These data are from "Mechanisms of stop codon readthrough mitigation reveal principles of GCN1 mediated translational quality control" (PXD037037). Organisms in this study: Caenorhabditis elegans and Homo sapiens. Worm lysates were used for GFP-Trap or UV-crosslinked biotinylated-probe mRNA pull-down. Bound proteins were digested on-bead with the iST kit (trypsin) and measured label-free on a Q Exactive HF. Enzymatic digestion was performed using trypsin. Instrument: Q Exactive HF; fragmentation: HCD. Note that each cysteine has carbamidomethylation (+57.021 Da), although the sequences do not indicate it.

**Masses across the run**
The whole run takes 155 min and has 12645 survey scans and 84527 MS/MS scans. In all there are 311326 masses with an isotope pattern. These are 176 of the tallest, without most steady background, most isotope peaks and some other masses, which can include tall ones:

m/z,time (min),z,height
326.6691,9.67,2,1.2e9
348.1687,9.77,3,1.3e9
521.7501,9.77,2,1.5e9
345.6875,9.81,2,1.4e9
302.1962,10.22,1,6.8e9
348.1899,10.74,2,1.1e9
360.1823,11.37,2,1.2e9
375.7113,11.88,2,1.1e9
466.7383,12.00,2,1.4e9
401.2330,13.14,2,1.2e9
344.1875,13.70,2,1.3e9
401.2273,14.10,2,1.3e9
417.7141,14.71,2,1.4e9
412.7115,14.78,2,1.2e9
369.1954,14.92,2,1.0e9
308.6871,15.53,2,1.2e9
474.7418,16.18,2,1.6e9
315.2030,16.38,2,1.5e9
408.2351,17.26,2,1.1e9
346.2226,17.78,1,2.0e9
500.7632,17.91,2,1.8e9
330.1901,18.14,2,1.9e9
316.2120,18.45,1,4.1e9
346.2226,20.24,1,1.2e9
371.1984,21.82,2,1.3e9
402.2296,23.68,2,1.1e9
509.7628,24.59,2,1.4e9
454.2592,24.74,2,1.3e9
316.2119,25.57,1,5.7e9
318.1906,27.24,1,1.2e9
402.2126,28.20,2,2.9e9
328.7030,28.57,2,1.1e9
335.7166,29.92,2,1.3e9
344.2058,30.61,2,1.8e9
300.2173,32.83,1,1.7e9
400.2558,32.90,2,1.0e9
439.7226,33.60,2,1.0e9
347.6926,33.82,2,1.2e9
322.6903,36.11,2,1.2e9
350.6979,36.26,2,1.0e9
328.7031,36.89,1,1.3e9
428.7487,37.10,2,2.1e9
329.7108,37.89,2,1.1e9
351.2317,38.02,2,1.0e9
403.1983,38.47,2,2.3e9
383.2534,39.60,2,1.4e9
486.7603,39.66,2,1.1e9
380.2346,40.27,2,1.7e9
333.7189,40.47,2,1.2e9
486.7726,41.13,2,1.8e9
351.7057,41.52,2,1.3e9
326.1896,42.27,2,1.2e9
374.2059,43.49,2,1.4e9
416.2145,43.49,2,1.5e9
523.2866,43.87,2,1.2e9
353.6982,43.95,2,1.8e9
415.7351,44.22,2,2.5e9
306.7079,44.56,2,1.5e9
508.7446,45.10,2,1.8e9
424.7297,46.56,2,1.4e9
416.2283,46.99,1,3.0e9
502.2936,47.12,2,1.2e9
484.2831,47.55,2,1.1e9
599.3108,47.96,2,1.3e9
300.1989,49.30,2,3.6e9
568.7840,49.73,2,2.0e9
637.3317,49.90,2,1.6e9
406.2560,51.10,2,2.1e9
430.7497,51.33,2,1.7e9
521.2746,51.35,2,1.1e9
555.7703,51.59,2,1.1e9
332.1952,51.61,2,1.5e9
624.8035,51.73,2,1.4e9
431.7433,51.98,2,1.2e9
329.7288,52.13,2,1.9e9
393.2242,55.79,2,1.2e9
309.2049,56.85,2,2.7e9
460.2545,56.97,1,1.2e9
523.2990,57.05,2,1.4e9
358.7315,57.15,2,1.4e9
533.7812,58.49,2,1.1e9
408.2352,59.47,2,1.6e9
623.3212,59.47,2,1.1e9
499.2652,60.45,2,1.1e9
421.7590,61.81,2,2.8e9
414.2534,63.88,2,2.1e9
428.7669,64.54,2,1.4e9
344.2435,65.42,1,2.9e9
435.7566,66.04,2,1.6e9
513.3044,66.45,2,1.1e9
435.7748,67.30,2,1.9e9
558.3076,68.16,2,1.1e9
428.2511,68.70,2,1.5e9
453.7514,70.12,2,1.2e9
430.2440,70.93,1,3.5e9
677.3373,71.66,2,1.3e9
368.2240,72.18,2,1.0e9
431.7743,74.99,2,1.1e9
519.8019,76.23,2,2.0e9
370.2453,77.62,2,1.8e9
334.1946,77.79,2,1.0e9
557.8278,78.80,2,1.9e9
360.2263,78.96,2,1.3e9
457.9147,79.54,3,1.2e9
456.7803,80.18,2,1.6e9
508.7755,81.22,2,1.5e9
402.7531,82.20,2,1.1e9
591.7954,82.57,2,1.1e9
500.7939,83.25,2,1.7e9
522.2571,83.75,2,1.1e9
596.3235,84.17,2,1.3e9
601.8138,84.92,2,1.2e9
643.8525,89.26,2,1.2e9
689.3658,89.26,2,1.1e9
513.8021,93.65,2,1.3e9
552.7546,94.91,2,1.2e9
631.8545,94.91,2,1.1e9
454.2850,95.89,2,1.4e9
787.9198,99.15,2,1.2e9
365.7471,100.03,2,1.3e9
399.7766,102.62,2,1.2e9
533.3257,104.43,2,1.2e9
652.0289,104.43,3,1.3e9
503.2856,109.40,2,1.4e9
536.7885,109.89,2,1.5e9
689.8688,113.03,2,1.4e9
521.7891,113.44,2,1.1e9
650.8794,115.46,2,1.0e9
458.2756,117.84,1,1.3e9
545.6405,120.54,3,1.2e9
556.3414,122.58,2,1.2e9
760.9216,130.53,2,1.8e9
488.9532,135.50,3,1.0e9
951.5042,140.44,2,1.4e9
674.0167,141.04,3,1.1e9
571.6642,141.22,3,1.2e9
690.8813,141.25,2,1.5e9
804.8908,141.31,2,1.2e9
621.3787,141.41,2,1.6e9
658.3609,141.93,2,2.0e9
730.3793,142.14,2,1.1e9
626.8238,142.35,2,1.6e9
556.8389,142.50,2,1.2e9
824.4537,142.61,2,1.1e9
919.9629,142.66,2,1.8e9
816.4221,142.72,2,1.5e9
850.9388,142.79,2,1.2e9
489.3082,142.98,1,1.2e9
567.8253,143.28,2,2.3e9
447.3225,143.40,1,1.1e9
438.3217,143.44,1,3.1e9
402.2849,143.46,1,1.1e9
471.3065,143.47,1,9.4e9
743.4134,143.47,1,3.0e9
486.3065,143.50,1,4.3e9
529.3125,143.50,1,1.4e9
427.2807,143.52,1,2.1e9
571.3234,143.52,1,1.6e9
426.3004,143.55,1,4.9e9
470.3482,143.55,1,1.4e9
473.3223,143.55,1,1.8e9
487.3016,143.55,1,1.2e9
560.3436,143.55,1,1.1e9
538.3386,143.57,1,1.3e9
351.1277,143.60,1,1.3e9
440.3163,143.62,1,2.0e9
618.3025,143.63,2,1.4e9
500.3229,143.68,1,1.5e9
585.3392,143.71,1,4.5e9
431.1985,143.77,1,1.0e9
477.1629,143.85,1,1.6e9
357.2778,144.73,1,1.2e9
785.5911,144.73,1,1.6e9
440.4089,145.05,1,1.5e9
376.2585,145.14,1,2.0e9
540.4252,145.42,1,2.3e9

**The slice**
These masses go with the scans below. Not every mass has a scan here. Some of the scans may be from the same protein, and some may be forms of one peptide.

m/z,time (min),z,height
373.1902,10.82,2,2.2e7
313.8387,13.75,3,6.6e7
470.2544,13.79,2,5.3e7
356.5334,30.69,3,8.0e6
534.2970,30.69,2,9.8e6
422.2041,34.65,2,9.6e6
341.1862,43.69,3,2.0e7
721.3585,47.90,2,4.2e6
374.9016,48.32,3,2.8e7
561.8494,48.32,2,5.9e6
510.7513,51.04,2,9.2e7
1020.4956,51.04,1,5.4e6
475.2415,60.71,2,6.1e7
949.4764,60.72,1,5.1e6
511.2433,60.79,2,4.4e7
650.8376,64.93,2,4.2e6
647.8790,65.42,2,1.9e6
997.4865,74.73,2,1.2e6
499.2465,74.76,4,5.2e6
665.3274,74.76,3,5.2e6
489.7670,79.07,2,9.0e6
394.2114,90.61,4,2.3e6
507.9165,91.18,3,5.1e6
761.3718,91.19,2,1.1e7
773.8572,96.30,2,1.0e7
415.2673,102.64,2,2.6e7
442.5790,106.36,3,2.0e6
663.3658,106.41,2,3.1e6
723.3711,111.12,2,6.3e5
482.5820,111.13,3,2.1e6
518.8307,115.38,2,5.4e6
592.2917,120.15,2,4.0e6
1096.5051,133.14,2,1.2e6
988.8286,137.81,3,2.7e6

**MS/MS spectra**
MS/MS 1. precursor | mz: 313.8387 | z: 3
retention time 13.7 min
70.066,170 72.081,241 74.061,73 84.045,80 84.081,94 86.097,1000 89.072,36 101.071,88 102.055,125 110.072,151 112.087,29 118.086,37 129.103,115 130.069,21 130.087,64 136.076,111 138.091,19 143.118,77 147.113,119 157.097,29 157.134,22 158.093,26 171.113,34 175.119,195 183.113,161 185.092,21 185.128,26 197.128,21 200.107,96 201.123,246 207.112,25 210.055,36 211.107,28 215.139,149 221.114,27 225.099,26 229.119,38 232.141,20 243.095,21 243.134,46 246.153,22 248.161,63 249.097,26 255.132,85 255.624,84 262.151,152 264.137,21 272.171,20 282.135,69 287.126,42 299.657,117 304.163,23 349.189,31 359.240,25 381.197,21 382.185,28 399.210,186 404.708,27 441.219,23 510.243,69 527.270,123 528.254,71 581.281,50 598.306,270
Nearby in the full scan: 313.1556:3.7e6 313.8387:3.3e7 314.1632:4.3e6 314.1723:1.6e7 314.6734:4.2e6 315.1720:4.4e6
Interpretation: LEVAQHSR (99%)
Protein: Large ribosomal subunit protein eL43 (rpl-37A, Q9U2A8)
Matched peaks:
- y1, 175.119
- y2, 262.151
- y3, 399.210
- y3²⁺, 200.107
- y4, 527.270
- y4²⁺, 264.137
- y5, 598.306
- y5²⁺, 299.657
- y6²⁺, 349.189
- b2, 243.134
- y1-NH3, 158.093
- y3-H2O, 381.197
- y3-NH3, 382.185
- y4-NH3, 510.243
- y4-H2O²⁺, 255.132
- y4-NH3²⁺, 255.624
- y5-NH3, 581.281
- y7-H2O²⁺, 404.708
- a2, 215.139
- int. VA-CO, 143.118
- int. VA, 171.113
- int. EV-CO, 201.123
- int. EV-H2O, 211.107
- int. HS, 225.099
- int. EV, 229.119
- imm(V), 72.081
- imm(E-H2O), 84.045
- imm(L/I), 86.097
- imm(Q), 101.071
- imm(E), 102.055
- imm(H), 110.072
- imm(R-NH3), 112.087

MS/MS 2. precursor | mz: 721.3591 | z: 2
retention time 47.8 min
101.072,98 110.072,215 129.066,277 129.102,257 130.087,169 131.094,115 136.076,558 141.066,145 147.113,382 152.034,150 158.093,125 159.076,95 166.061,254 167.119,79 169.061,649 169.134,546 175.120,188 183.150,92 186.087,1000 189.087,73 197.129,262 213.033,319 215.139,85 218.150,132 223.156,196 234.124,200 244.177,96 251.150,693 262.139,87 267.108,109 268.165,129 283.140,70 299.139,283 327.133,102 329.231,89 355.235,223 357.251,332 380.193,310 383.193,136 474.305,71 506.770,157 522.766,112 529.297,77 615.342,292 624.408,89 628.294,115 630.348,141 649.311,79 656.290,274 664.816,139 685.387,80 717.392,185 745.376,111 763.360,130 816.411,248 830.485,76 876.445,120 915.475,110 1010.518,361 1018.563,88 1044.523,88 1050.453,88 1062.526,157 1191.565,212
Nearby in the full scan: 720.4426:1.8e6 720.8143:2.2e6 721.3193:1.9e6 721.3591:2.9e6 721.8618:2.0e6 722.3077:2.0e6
Interpretation: LHEWLNSSEQAK (99%)
Protein: Uncharacterized helicase C28H8.3 (C28H8.3, Q09475)
Matched peaks:
- y1, 147.113
- y2, 218.150
- y6, 649.311
- y7, 763.360
- y8, 876.445
- y9, 1062.526
- y10, 1191.565
- y11²⁺, 664.816
- b2, 251.150
- b3, 380.193
- y1-H2O, 129.102
- y1-NH3, 130.087
- a2, 223.156
- imm(Q), 101.072
- imm(H), 110.072

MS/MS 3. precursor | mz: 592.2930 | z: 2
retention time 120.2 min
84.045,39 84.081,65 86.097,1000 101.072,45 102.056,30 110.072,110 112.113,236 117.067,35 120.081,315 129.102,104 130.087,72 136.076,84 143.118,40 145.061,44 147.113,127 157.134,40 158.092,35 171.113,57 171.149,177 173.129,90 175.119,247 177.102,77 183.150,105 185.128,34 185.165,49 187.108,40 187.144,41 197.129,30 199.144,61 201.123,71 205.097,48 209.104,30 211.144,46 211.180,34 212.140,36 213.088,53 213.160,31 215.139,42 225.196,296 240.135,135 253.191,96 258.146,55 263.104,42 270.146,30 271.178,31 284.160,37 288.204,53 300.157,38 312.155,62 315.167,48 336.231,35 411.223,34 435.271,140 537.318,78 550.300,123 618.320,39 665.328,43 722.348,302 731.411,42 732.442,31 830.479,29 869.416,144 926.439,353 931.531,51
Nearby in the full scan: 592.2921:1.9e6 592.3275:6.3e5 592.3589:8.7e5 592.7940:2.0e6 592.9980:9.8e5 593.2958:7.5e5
Interpretation: GSLGFGDDFIR (99%)
Protein: acylaminoacyl-peptidase (dpf-5, Q9TYX1)
Matched peaks:
- y1, 175.119
- y2, 288.204
- y3, 435.271
- y4, 550.300
- y5, 665.328
- y6, 722.348
- y7, 869.416
- y8, 926.439
- b2, 145.061
- b3, 258.146
- b4, 315.167
- y1-NH3, 158.092
- y2-NH3, 271.178
- b3-H2O, 240.135
- a2, 117.067
- int. LG-CO, 143.118
- int. LG, 171.113
- int. SL-CO, 173.129
- int. GF-CO, 177.102
- int. SL, 201.123
- int. GF, 205.097
- int. DF, 263.104
- imm(L/I), 86.097
- imm(F), 120.081

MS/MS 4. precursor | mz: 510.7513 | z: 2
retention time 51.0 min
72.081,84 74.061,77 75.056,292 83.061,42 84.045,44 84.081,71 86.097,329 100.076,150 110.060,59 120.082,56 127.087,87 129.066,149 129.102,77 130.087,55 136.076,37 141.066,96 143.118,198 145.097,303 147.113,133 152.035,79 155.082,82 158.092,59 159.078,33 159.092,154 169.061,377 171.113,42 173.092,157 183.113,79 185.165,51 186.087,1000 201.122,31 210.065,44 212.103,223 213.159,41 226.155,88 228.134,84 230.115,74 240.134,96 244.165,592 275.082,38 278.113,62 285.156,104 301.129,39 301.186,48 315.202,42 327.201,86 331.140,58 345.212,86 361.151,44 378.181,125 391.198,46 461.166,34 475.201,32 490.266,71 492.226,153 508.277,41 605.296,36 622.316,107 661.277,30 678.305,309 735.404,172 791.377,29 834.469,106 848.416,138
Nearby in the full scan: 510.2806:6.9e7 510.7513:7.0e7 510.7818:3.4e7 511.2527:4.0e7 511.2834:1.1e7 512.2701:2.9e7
Interpretation: ATGIWNCAK (99%)
Protein: Large ribosomal subunit protein eL43 (rpl-37A, Q9U2A8)
Matched peaks:
- y1, 147.113
- y3, 378.181
- y4, 492.226
- y5, 678.305
- y7, 848.416
- b2, 173.092
- b3, 230.115
- y1-H2O, 129.102
- y1-NH3, 130.087
- y2-NH3, 201.122
- y3-NH3, 361.151
- y4-NH3, 475.201
- y5-NH3, 661.277
- y5-NH3²⁺, 331.140
- b2-H2O, 155.082
- b3-H2O, 212.103
- a2, 145.097
- imm(T), 74.061
- imm(K-NH3), 84.081
- imm(L/I), 86.097
- imm(W), 159.092

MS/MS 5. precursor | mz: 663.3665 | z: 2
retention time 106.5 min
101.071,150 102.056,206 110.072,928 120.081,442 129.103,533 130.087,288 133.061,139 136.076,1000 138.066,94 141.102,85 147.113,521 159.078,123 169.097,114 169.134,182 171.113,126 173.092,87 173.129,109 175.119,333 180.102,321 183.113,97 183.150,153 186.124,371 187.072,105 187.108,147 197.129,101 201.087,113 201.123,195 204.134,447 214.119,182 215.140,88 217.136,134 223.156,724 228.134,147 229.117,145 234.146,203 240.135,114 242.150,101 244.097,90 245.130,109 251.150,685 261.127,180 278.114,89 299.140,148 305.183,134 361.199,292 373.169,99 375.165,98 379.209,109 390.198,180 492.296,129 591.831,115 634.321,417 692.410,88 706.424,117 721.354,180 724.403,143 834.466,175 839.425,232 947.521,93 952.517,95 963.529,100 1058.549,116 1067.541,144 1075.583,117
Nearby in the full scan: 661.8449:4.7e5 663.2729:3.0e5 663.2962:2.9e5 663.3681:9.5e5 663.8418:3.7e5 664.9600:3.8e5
Interpretation: HLQLLSPFGEGK (99%)
Protein: Uncharacterized helicase C28H8.3 (C28H8.3, Q09475)
Matched peaks:
- y1, 147.113
- y2, 204.134
- y4, 390.198
- y6, 634.321
- y7, 721.354
- y9, 947.521
- y10, 1075.583
- b2, 251.150
- b3, 379.209
- b4, 492.296
- b6, 692.410
- y1-H2O, 129.103
- y1-NH3, 130.087
- y2-H2O, 186.124
- y2-NH3, 187.108
- y4-NH3, 373.169
- y10-NH3, 1058.549
- b3-H2O, 361.199
- a2, 223.156
- int. GE-CO, 159.078
- int. LS-CO, 173.129
- int. LS-H2O, 183.113
- int. GE, 187.072
- int. LS, 201.123
- int. LQ, 242.150
- int. PF, 245.130
- imm(Q), 101.071
- imm(E), 102.056
- imm(H), 110.072
- imm(F), 120.081

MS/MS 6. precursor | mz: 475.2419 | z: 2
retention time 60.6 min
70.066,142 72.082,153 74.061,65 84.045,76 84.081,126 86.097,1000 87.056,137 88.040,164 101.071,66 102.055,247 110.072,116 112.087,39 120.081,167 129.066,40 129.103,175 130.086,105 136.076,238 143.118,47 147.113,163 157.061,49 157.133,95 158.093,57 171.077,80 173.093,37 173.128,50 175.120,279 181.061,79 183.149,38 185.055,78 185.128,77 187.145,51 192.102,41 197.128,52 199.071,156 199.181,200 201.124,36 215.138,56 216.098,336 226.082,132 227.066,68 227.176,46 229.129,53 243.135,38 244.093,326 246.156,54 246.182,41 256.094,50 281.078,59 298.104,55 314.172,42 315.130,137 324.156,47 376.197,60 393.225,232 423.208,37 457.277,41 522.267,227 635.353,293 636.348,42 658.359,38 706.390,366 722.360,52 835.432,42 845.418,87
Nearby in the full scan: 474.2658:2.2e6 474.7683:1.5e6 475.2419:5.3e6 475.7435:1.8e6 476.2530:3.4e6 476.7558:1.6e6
Interpretation: NEALEFAR (99%)
Protein: TPR_REGION domain-containing protein (ddl-3, Q9XW00)
Matched peaks:
- y1, 175.120
- y2, 246.156
- y3, 393.225
- y4, 522.267
- y5, 635.353
- y6, 706.390
- y7, 835.432
- b2, 244.093
- b3, 315.130
- y1-NH3, 158.093
- y2-NH3, 229.129
- y3-NH3, 376.197
- b2-H2O, 226.082
- b2-NH3, 227.066
- b3-NH3, 298.104
- a1, 87.056
- a2, 216.098
- int. AL-CO, 157.133
- int. AL, 185.128
- int. LE-CO, 215.138
- int. LE, 243.135
- int. EAL, 314.172
- imm(E-H2O), 84.045
- imm(L/I), 86.097
- imm(E), 102.055
- imm(R-NH3), 112.087
- imm(F), 120.081

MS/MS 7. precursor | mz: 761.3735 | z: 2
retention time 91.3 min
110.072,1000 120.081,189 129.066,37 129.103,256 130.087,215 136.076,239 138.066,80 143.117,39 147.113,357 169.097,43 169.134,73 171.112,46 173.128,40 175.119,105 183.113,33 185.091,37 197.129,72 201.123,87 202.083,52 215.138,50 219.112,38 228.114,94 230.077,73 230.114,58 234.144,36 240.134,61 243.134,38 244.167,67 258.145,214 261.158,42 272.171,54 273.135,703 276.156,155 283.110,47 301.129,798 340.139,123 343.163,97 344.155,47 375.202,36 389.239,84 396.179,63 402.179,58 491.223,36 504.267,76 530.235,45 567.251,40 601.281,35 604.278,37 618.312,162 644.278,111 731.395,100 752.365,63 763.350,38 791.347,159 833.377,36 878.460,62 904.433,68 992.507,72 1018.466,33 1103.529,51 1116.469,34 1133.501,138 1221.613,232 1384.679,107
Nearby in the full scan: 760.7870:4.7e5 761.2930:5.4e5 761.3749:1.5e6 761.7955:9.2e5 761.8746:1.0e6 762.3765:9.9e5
Interpretation: HYTQNFLNDLEK (99%)
Protein: TPR_REGION domain-containing protein (ddl-3, Q9XW00)
Matched peaks:
- y1, 147.113
- y2, 276.156
- y3, 389.239
- y4, 504.267
- y5, 618.312
- y6, 731.395
- y7, 878.460
- y8, 992.507
- y10, 1221.613
- y11, 1384.679
- b2, 301.129
- b3, 402.179
- b4, 530.235
- b5, 644.278
- b6, 791.347
- b6²⁺, 396.179
- b7, 904.433
- b8, 1018.466
- b9, 1133.501
- b9²⁺, 567.251
- y1-H2O, 129.103
- y1-NH3, 130.087
- y2-H2O, 258.145
- y5-NH3, 601.281
- y9-NH3, 1103.529
- b9-NH3, 1116.469
- a2, 273.135
- a6, 763.350
- parent-H2O²⁺, 752.365
- int. ND-CO, 202.083
- int. LE-CO, 215.138
- int. ND, 230.077
- int. TQ, 230.114
- int. LE, 243.134
- int. FL, 261.158
- int. LND, 343.163
- int. TQN, 344.155
- int. NFL, 375.202
- int. TQNF, 491.223
- imm(H), 110.072
- imm(F), 120.081
- imm(Y), 136.076

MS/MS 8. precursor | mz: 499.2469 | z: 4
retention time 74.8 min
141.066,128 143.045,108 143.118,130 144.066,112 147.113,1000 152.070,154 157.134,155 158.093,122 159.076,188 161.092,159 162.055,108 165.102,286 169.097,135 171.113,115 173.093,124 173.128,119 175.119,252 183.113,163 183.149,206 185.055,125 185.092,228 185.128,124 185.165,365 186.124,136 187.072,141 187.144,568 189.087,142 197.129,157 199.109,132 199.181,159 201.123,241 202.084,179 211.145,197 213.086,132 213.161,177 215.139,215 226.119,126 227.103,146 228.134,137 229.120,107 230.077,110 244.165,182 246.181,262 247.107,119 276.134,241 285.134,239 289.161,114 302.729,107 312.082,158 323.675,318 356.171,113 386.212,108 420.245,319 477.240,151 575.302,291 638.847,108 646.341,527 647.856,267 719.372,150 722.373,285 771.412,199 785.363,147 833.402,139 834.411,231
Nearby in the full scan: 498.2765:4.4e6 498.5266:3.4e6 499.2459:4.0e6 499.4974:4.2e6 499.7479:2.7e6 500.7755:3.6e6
Interpretation: NDDAFHPLLHSTPESSVK (90%)
Protein: UDP-galactose/UDP-N-acetylglucosamine transporter srf-3 (srf-3, Q93890)
Matched peaks:
- y1, 147.113
- y2, 246.181
- y4, 420.245
- y6, 646.341
- y6²⁺, 323.675
- y12²⁺, 647.856
- b2, 230.077
- y9-H2O²⁺, 477.240
- y12-H2O²⁺, 638.847
- a2, 202.084
- int. AFH, 356.171

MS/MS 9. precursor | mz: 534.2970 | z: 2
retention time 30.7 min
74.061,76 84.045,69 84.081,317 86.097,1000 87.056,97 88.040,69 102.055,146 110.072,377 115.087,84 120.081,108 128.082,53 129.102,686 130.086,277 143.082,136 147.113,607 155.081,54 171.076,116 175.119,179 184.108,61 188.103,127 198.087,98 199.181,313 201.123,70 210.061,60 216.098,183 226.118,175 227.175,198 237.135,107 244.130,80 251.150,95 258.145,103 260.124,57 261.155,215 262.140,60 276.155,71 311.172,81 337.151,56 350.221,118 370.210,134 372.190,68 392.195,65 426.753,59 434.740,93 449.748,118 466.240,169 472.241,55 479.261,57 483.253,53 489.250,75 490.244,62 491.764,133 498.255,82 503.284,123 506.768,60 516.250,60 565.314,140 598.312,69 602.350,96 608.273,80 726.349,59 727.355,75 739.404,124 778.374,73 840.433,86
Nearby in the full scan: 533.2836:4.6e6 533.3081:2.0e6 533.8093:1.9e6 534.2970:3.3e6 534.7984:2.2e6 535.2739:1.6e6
Interpretation: NTLHVIENK (99%)
Protein: TPR_REGION domain-containing protein (CELE_D2005.4, Q93410)
Matched peaks:
- y1, 147.113
- y2, 261.155
- y4, 503.284
- y5, 602.350
- y6, 739.404
- y6²⁺, 370.210
- y7²⁺, 426.753
- b2, 216.098
- b4, 466.240
- b5, 565.314
- y1-H2O, 129.102
- y1-NH3, 130.086
- y2-NH3, 244.130
- y3-H2O, 372.190
- b2-H2O, 198.087
- b3-H2O, 311.172
- a1, 87.056
- a2, 188.103
- int. HV, 237.135
- int. LH, 251.150
- int. LHV, 350.221
- int. HVIE, 479.261
- imm(T), 74.061
- imm(E-H2O), 84.045
- imm(K-NH3), 84.081
- imm(L/I), 86.097
- imm(E), 102.055
- imm(H), 110.072

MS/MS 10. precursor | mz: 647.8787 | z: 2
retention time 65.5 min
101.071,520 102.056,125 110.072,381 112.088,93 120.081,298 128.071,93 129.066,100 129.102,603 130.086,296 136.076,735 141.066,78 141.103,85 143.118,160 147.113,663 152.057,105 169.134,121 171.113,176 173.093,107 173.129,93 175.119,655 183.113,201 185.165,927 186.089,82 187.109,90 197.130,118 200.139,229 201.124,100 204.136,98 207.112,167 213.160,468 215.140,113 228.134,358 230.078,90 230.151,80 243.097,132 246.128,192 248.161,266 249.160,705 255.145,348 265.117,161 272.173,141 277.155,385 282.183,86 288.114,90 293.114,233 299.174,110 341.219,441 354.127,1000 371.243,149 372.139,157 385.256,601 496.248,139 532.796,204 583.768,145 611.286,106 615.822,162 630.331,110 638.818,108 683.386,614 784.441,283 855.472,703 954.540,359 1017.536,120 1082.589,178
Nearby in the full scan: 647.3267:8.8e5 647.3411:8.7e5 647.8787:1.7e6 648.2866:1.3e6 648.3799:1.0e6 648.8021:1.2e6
Interpretation: IVQVATPSQPVR (98%)
Protein: Tr-type G domain-containing protein (CELE_F46B6.6, Q20447)
Matched peaks:
- y1, 175.119
- y3, 371.243
- y6, 683.386
- y7, 784.441
- y8, 855.472
- y9, 954.540
- y10, 1082.589
- b2, 213.160
- b3, 341.219
- y10-H2O²⁺, 532.796
- a2, 185.165
- int. QVA, 299.174
- imm(Q), 101.071
- imm(R-NH3), 112.088

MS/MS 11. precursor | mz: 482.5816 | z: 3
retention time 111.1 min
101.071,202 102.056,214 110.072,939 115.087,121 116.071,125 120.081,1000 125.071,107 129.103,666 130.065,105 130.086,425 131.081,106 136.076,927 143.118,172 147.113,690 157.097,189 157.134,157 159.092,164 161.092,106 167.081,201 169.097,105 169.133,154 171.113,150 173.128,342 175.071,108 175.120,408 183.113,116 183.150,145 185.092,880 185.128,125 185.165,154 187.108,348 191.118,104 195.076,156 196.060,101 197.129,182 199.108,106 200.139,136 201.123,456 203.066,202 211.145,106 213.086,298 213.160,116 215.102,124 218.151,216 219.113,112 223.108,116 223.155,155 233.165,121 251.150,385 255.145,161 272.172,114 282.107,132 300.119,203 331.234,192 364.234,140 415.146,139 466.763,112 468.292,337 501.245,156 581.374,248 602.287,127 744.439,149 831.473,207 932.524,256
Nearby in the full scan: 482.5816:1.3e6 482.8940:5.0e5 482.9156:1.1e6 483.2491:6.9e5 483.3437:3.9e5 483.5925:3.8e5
Interpretation: DPSDVTSYLHLAK (99%)
Protein: TPR_REGION domain-containing protein (CELE_D2005.4, Q93410)
Matched peaks:
- y1, 147.113
- y2, 218.151
- y3, 331.234
- y4, 468.292
- y5, 581.374
- y6, 744.439
- y7, 831.473
- y8, 932.524
- y8²⁺, 466.763
- b2, 213.086
- b3, 300.119
- b4, 415.146
- y1-H2O, 129.103
- y1-NH3, 130.086
- y2-H2O, 200.139
- y2-NH3, 201.123
- b2-H2O, 195.076
- b3-H2O, 282.107
- a2, 185.092
- int. LA-CO, 157.134
- int. SD-CO, 175.071
- int. LA, 185.128
- int. DV-CO, 187.108
- int. SD, 203.066
- int. DV, 215.102
- int. LH-CO, 223.155
- int. LH, 251.150
- int. LHL, 364.234
- int. SYLH, 501.245
- imm(H), 110.072
- imm(Y), 136.076

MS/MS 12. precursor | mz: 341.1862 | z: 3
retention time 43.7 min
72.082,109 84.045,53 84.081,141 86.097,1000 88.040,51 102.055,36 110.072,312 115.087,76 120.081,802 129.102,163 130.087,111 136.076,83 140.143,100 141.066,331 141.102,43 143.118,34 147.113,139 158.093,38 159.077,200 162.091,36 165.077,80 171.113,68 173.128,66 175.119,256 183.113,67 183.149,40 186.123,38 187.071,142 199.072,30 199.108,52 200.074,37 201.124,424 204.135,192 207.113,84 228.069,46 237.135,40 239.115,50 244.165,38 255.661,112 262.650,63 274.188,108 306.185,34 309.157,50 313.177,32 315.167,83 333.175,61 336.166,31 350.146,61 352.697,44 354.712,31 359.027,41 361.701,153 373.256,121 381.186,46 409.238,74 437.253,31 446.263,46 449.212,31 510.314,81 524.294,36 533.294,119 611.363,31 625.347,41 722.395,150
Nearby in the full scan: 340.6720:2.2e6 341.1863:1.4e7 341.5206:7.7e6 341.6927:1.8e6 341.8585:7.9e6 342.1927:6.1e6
Interpretation: EGIPPPQQR (90%)
Protein: Ubiquitin-like protein NEDD8 (ned-8, Q93725)
Matched peaks:
- y1, 175.119
- y5, 625.347
- y5²⁺, 313.177
- y6, 722.395
- y6²⁺, 361.701
- b2, 187.071
- y1-NH3, 158.093
- a1, 102.055
- a2, 159.077
- imm(E-H2O), 84.045
- imm(L/I), 86.097

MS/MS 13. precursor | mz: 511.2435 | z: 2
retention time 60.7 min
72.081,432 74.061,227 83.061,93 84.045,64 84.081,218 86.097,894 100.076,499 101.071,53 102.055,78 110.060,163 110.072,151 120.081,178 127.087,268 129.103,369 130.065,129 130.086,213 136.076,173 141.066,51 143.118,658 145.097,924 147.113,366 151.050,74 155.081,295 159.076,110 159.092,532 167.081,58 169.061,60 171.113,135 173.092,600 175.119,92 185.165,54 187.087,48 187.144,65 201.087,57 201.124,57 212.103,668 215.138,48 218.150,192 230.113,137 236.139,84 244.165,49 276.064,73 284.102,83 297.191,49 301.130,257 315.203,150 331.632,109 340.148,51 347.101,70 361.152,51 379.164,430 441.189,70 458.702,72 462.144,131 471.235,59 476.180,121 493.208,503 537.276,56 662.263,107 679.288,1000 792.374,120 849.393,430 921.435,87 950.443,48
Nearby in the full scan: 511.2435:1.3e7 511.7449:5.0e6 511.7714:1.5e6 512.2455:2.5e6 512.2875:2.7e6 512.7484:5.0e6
Compared with scan 4, the neutral mass is about 0.98 Da heavier. Shared peaks include that scan's b2, b3 and y1. Moved by the same mass: that scan's y4 to 493.208, y5 to 679.288, y7 to 849.393.
Interpretation: ATGIWN[+0.9840]CAK (65%)
Protein: Large ribosomal subunit protein eL43 (rpl-37A, Q9U2A8), if the peptide is right
Matched peaks:
- y1, 147.113
- y2, 218.150
- y4, 493.208
- y5, 679.288
- y5²⁺, 340.148
- y6, 792.374
- y7, 849.393
- y8, 950.443
- b2, 173.092
- b3, 230.113
- y1-H2O, 129.103
- y1-NH3, 130.086
- y2-NH3, 201.124
- y3-NH3, 361.152
- y4-NH3, 476.180
- y5-NH3, 662.263
- y5-NH3²⁺, 331.632
- b2-H2O, 155.081
- b3-H2O, 212.103
- a2, 145.097
- int. TG-H2O, 141.066
- int. GI-CO, 143.118
- int. TG, 159.076
- int. GI, 171.113
- int. N[+0.9840]C, 276.064
- int. N[+0.9840]CA, 347.101
- int. WN[+0.9840]C, 462.144
- imm(T), 74.061
- imm(K-NH3), 84.081
- imm(L/I), 86.097
- imm(W), 159.092

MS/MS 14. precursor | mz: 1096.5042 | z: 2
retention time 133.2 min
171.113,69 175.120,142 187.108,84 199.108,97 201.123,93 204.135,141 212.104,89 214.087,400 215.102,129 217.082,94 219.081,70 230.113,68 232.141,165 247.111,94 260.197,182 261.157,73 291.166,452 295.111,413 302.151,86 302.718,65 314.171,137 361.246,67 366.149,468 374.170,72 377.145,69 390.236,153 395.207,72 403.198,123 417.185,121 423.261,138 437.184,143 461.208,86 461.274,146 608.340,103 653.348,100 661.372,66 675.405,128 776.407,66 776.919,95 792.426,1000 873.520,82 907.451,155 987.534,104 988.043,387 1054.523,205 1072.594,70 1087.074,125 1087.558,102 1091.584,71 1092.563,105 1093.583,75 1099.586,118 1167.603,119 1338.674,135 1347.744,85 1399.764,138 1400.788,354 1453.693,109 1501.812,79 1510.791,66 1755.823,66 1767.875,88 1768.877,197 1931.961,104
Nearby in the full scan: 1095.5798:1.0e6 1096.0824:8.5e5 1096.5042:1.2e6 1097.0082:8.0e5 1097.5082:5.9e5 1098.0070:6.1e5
Interpretation: FM[+15.9949]AASSQDGNLFDPSFAVSGK (99%)
Protein: Uncharacterized helicase C28H8.3 (C28H8.3, Q09475)
Matched peaks:
- y2, 204.135
- y3, 291.166
- y4, 390.236
- y5, 461.274
- y6, 608.340
- y8, 792.426
- y9, 907.451
- y10, 1054.523
- y11, 1167.603
- y13, 1338.674
- y14, 1453.693
- y17, 1755.823
- b2, 295.111
- b3, 366.149
- b4, 437.184
- y2-NH3, 187.108
- b3-CH4SO, 302.151
- int. AV, 171.113
- int. AAS-H2O, 212.104
- int. M[+15.9949]A, 219.081
- int. AAS, 230.113
- int. ASSQ, 374.170
- int. PSFA, 403.198

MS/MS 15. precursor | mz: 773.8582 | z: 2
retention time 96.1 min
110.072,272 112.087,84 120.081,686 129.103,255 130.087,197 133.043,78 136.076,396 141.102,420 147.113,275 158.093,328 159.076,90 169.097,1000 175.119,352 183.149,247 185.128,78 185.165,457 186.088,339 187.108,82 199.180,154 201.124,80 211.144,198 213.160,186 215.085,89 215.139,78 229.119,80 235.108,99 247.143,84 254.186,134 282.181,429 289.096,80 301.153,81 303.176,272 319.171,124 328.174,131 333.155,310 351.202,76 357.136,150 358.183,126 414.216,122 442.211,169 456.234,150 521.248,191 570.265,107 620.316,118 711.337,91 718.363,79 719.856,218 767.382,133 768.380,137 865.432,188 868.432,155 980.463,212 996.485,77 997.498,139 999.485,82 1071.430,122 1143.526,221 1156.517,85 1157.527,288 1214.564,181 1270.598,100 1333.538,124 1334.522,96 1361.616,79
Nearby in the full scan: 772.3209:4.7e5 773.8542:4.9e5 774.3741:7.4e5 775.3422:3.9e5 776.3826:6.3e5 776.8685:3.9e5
Interpretation: NAFAYDFYVHGSR (99%)
Protein: Uncharacterized helicase C28H8.3 (C28H8.3, Q09475)
Matched peaks:
- y1, 175.119
- y3, 319.171
- y4, 456.234
- y6, 718.363
- y7, 865.432
- y8, 980.463
- y9, 1143.526
- y10, 1214.564
- y11, 1361.616
- b2, 186.088
- b3, 333.155
- a2, 158.093
- imm(H), 110.072
- imm(R-NH3), 112.087
- imm(F), 120.081
- imm(Y), 136.076

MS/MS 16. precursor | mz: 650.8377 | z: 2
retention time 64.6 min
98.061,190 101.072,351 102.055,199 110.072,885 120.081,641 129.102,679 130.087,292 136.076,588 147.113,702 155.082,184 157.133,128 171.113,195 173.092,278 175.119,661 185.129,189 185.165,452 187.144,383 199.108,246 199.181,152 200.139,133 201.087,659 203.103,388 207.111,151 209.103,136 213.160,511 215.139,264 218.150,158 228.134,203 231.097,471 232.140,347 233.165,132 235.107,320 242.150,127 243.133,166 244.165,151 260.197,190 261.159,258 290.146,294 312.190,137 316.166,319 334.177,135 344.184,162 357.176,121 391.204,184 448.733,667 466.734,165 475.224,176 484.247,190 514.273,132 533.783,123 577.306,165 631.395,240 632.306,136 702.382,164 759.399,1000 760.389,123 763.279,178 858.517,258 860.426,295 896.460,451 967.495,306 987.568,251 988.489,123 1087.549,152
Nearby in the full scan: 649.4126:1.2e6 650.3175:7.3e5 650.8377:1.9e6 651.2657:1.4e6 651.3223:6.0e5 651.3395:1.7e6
Interpretation: FSVAHGALVEDR (99%)
Protein: TPR_REGION domain-containing protein (ddl-3, Q9XW00)
Matched peaks:
- y1, 175.119
- y2, 290.146
- y6, 702.382
- y7, 759.399
- y8, 896.460
- y8²⁺, 448.733
- y9, 967.495
- y9²⁺, 484.247
- y10²⁺, 533.783
- y11²⁺, 577.306
- b2, 235.107
- b3, 334.177
- b3-H2O, 316.166
- a2, 207.111
- int. GAL, 242.150
- imm(E), 102.055
- imm(H), 110.072
- imm(F), 120.081

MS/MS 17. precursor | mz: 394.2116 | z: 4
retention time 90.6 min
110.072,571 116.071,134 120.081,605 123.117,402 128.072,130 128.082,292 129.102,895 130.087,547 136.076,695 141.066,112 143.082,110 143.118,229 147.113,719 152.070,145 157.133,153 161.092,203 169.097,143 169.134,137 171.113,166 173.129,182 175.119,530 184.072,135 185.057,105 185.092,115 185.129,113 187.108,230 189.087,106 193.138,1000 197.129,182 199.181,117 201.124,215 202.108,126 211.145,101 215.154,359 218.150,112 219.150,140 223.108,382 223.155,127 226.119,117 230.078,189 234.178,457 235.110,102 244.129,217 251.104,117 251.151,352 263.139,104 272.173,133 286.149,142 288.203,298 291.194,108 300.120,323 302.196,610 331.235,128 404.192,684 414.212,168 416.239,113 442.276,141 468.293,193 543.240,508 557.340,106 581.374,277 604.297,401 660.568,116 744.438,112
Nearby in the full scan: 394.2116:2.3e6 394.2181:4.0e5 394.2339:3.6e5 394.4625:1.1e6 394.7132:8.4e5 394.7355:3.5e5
Against scan 11, the neutral mass is about 128.09 Da heavier. Recurring here: scan 11's y1, y2, y3, y4, y5 and y6. Moved by the same mass: that scan's b4 to 543.240 (b5 here).
Interpretation: KDPSDVTSYLHLAK (99%)
Protein: TPR_REGION domain-containing protein (CELE_D2005.4, Q93410)
Matched peaks:
- y1, 147.113
- y2, 218.150
- y3, 331.235
- y4, 468.293
- y5, 581.374
- y5²⁺, 291.194
- y6, 744.438
- y7²⁺, 416.239
- b2, 244.129
- b5, 543.240
- y1-H2O, 129.102
- y1-NH3, 130.087
- y2-NH3, 201.124
- b2-H2O, 226.119
- int. DPS, 300.120
- int. YLH, 414.212
- imm(H), 110.072
- imm(Y), 136.076

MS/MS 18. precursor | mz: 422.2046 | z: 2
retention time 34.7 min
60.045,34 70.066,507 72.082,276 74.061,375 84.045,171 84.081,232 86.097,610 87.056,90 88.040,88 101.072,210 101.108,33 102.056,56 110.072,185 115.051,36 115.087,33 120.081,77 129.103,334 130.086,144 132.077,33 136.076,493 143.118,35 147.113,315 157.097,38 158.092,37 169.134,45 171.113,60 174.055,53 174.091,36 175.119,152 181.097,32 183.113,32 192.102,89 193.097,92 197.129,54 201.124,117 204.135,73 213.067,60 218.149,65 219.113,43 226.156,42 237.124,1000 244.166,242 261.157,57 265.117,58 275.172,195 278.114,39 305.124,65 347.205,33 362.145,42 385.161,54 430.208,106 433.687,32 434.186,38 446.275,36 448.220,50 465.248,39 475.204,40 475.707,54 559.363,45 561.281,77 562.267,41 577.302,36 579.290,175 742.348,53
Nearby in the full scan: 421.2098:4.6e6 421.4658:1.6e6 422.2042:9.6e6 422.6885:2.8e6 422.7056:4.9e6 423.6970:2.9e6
Interpretation: unassigned

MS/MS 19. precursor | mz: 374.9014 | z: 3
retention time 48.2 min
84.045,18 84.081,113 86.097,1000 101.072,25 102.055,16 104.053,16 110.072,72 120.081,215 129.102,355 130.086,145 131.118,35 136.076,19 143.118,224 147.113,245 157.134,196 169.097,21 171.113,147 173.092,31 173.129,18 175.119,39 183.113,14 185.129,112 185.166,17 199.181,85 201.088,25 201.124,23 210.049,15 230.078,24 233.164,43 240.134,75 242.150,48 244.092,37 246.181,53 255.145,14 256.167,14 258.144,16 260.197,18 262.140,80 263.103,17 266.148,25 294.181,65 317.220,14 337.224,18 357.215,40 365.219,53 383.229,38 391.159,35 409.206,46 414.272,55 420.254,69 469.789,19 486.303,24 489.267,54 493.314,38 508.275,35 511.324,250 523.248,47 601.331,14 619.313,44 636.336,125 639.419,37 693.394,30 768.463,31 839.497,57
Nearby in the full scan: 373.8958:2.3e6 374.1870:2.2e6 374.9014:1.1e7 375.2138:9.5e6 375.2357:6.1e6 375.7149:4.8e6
Interpretation: LAVAEKPPAVK (99%)
Protein: Histone H1.5 (hil-5, O01833)
Matched peaks:
- y1, 147.113
- y2, 246.181
- y3, 317.220
- y4, 414.272
- y5, 511.324
- y5²⁺, 256.167
- y6, 639.419
- y7, 768.463
- y8, 839.497
- y8²⁺, 420.254
- y9²⁺, 469.789
- b2, 185.129
- y1-H2O, 129.102
- y1-NH3, 130.086
- b4-H2O, 337.224
- a2, 157.134
- int. AV-CO, 143.118
- int. PA, 169.097
- int. AV, 171.113
- int. AE-CO, 173.092
- int. AE, 201.088
- int. EK-H2O, 240.134
- int. AVA, 242.150
- int. EK, 258.144
- int. PPAV, 365.219
- imm(E-H2O), 84.045
- imm(K-NH3), 84.081
- imm(L/I), 86.097
- imm(E), 102.055

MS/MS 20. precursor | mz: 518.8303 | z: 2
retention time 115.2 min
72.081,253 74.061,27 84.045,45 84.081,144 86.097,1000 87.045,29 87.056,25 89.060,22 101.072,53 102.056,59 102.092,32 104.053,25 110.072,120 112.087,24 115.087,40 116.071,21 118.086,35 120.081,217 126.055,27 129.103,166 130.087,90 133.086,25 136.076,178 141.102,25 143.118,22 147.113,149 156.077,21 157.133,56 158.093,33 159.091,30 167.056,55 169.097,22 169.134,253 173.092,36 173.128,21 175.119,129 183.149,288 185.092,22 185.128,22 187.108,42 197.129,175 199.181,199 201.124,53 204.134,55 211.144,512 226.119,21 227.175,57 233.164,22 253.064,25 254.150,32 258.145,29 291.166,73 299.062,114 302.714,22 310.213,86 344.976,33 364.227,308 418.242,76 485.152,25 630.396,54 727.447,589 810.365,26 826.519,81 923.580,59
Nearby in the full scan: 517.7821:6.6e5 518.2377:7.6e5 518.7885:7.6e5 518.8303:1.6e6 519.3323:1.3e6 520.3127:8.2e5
Interpretation: IPVPLVSVGR (99%)
Protein: UDP-galactose/UDP-N-acetylglucosamine transporter srf-3 (srf-3, Q93890)
Matched peaks:
- y1, 175.119
- y4, 418.242
- y6, 630.396
- y7, 727.447
- y7²⁺, 364.227
- y8, 826.519
- b2, 211.144
- b3, 310.213
- y1-NH3, 158.093
- a2, 183.149
- int. VS-H2O, 169.097
- int. PV-CO, 169.134
- int. VS, 187.108
- int. PV, 197.129
- imm(V), 72.081
- imm(L/I), 86.097
- imm(R-NH3), 112.087

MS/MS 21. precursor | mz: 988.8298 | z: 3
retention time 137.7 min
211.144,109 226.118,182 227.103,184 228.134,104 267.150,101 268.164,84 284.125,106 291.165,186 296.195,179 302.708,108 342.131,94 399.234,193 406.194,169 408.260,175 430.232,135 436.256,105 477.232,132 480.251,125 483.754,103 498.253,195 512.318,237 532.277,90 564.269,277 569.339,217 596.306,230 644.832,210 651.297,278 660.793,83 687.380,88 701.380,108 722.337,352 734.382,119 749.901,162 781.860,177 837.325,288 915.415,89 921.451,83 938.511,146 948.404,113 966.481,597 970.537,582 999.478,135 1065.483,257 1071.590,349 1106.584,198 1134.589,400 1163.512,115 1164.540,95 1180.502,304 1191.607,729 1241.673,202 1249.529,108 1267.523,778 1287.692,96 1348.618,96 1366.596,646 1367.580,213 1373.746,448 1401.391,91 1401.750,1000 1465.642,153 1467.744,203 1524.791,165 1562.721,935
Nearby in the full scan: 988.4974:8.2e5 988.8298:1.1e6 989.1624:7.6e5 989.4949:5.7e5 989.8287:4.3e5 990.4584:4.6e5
Interpretation: RLEIGPGNEPAGPLPVVSDVEDASSADSGK isolated at M+1 (99%)
Protein: TPR_REGION domain-containing protein (CELE_D2005.4, Q93410)
Matched peaks:
- y3, 291.165
- y4, 406.194
- y5, 477.232
- y6, 564.269
- y7, 651.297
- y8, 722.337
- y11, 1065.483
- y12, 1180.502
- y13, 1267.523
- y14, 1366.596
- y15, 1465.642
- y16, 1562.721
- y16²⁺, 781.860
- y21²⁺, 999.478
- b3, 399.234
- b4, 512.318
- b5, 569.339
- b9, 966.481
- b9²⁺, 483.754
- b10²⁺, 532.277
- b11, 1134.589
- b12, 1191.607
- b12²⁺, 596.306
- b13²⁺, 644.832
- b14, 1401.750
- b14²⁺, 701.380
- b15²⁺, 749.901
- y10-H2O, 948.404
- y13-H2O, 1249.529
- a9, 938.511
- a14, 1373.746
- int. PL, 211.144
- int. PAG, 226.118
- int. EP, 227.103
- int. IGP, 268.164
- int. PVV, 296.195
- int. PAGPL, 436.256
- int. PVVSD, 498.253

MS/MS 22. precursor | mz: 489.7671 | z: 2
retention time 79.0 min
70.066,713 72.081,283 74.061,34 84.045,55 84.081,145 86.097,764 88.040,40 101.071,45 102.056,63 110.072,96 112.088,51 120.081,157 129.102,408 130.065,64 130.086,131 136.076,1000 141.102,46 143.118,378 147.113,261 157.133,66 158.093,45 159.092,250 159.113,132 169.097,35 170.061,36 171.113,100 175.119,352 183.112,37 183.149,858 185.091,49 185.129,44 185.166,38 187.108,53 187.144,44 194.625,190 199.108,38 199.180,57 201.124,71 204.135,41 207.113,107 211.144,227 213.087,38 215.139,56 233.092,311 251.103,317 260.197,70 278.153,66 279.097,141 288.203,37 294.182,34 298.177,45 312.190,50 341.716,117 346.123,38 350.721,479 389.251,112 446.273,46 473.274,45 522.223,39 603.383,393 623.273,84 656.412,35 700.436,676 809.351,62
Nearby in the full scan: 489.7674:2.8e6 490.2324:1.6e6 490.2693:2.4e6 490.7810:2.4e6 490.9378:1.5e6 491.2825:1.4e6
Interpretation: YDPITTLR (95%)
Protein: Trehalase (tre-1, G5EC40)
Matched peaks:
- y1, 175.119
- y2, 288.203
- y3, 389.251
- y5, 603.383
- y6, 700.436
- y6²⁺, 350.721
- b2, 279.097
- y1-NH3, 158.093
- y4-NH3, 473.274
- y6-H2O²⁺, 341.716
- a2, 251.103
- int. PI-CO, 183.149
- int. DP-CO, 185.091
- int. IT-CO, 187.144
- int. PI, 211.144
- int. DP, 213.087
- int. IT, 215.139
- int. PIT-H2O, 294.182
- int. PIT, 312.190
- imm(P), 70.066
- imm(T), 74.061
- imm(L/I), 86.097
- imm(D), 88.040
- imm(R-NH3), 112.088
- imm(Y), 136.076

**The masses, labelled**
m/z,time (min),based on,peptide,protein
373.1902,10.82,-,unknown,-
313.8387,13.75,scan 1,LEVAQHSR,rpl-37A
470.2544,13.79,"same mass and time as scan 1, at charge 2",LEVAQHSR,rpl-37A
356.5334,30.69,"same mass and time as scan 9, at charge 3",NTLHVIENK,TPR_REGION domain-containing protein (Q93410)
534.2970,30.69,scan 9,NTLHVIENK,TPR_REGION domain-containing protein (Q93410)
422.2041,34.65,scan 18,unknown,-
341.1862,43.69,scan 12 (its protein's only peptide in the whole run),EGIPPPQQR,ned-8 (rests on one peptide)
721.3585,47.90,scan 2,LHEWLNSSEQAK,C28H8.3
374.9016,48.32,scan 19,LAVAEKPPAVK,hil-5
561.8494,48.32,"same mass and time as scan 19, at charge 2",LAVAEKPPAVK,hil-5
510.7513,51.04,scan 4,ATGIWNCAK,rpl-37A
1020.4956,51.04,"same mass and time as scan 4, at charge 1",ATGIWNCAK,rpl-37A
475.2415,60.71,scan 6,NEALEFAR,ddl-3
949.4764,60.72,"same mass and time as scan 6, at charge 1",NEALEFAR,ddl-3
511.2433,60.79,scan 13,ATGIWN[+0.9840]CAK (uncertain),"rpl-37A, if the peptide is right"
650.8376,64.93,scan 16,FSVAHGALVEDR,ddl-3
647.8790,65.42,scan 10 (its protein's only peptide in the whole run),IVQVATPSQPVR,Tr-type G domain-containing protein (Q20447) (rests on one peptide)
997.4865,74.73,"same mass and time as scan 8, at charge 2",NDDAFHPLLHSTPESSVK,srf-3
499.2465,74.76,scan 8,NDDAFHPLLHSTPESSVK,srf-3
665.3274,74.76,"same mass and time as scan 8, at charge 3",NDDAFHPLLHSTPESSVK,srf-3
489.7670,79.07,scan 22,YDPITTLR,tre-1
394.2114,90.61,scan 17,KDPSDVTSYLHLAK,TPR_REGION domain-containing protein (Q93410)
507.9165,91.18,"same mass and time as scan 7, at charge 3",HYTQNFLNDLEK,ddl-3
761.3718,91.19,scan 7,HYTQNFLNDLEK,ddl-3
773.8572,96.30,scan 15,NAFAYDFYVHGSR,C28H8.3
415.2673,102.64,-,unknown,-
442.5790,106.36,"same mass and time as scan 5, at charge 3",HLQLLSPFGEGK,C28H8.3
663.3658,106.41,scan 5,HLQLLSPFGEGK,C28H8.3
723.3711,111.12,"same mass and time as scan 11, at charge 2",DPSDVTSYLHLAK,TPR_REGION domain-containing protein (Q93410)
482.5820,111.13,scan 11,DPSDVTSYLHLAK,TPR_REGION domain-containing protein (Q93410)
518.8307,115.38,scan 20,IPVPLVSVGR,srf-3
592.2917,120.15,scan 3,GSLGFGDDFIR,dpf-5
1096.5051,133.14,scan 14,FM[+15.9949]AASSQDGNLFDPSFAVSGK,C28H8.3
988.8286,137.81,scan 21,RLEIGPGNEPAGPLPVVSDVEDASSADSGK isolated at M+1,TPR_REGION domain-containing protein (Q93410)

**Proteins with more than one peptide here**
- Scans 1 and 4: 2 peptides of Large ribosomal subunit protein eL43 (rpl-37A, Q9U2A8). These scans cover residues 29-36 and 51-59 of its 91 residues. Scan 13 may belong here too.
- Scans 2, 5, 14 and 15: 4 peptides of Uncharacterized helicase C28H8.3 (C28H8.3, Q09475). These scans cover residues 951-962, 1458-1469, 1569-1589 and 1635-1647 of its 1714 residues.
- Scans 6, 7 and 16: 3 peptides of TPR_REGION domain-containing protein (ddl-3, Q9XW00). These scans cover residues 218-229, 350-357 and 372-383 of its 396 residues.
- Scans 8 and 20: 2 peptides of UDP-galactose/UDP-N-acetylglucosamine transporter srf-3 (srf-3, Q93890). These scans cover residues 5-32 of its 368 residues.
- Scans 9, 11, 17 and 21: 4 peptides of TPR_REGION domain-containing protein (CELE_D2005.4, Q93410). These scans cover residues 41-49, 552-581 and 761-774 of its 1048 residues.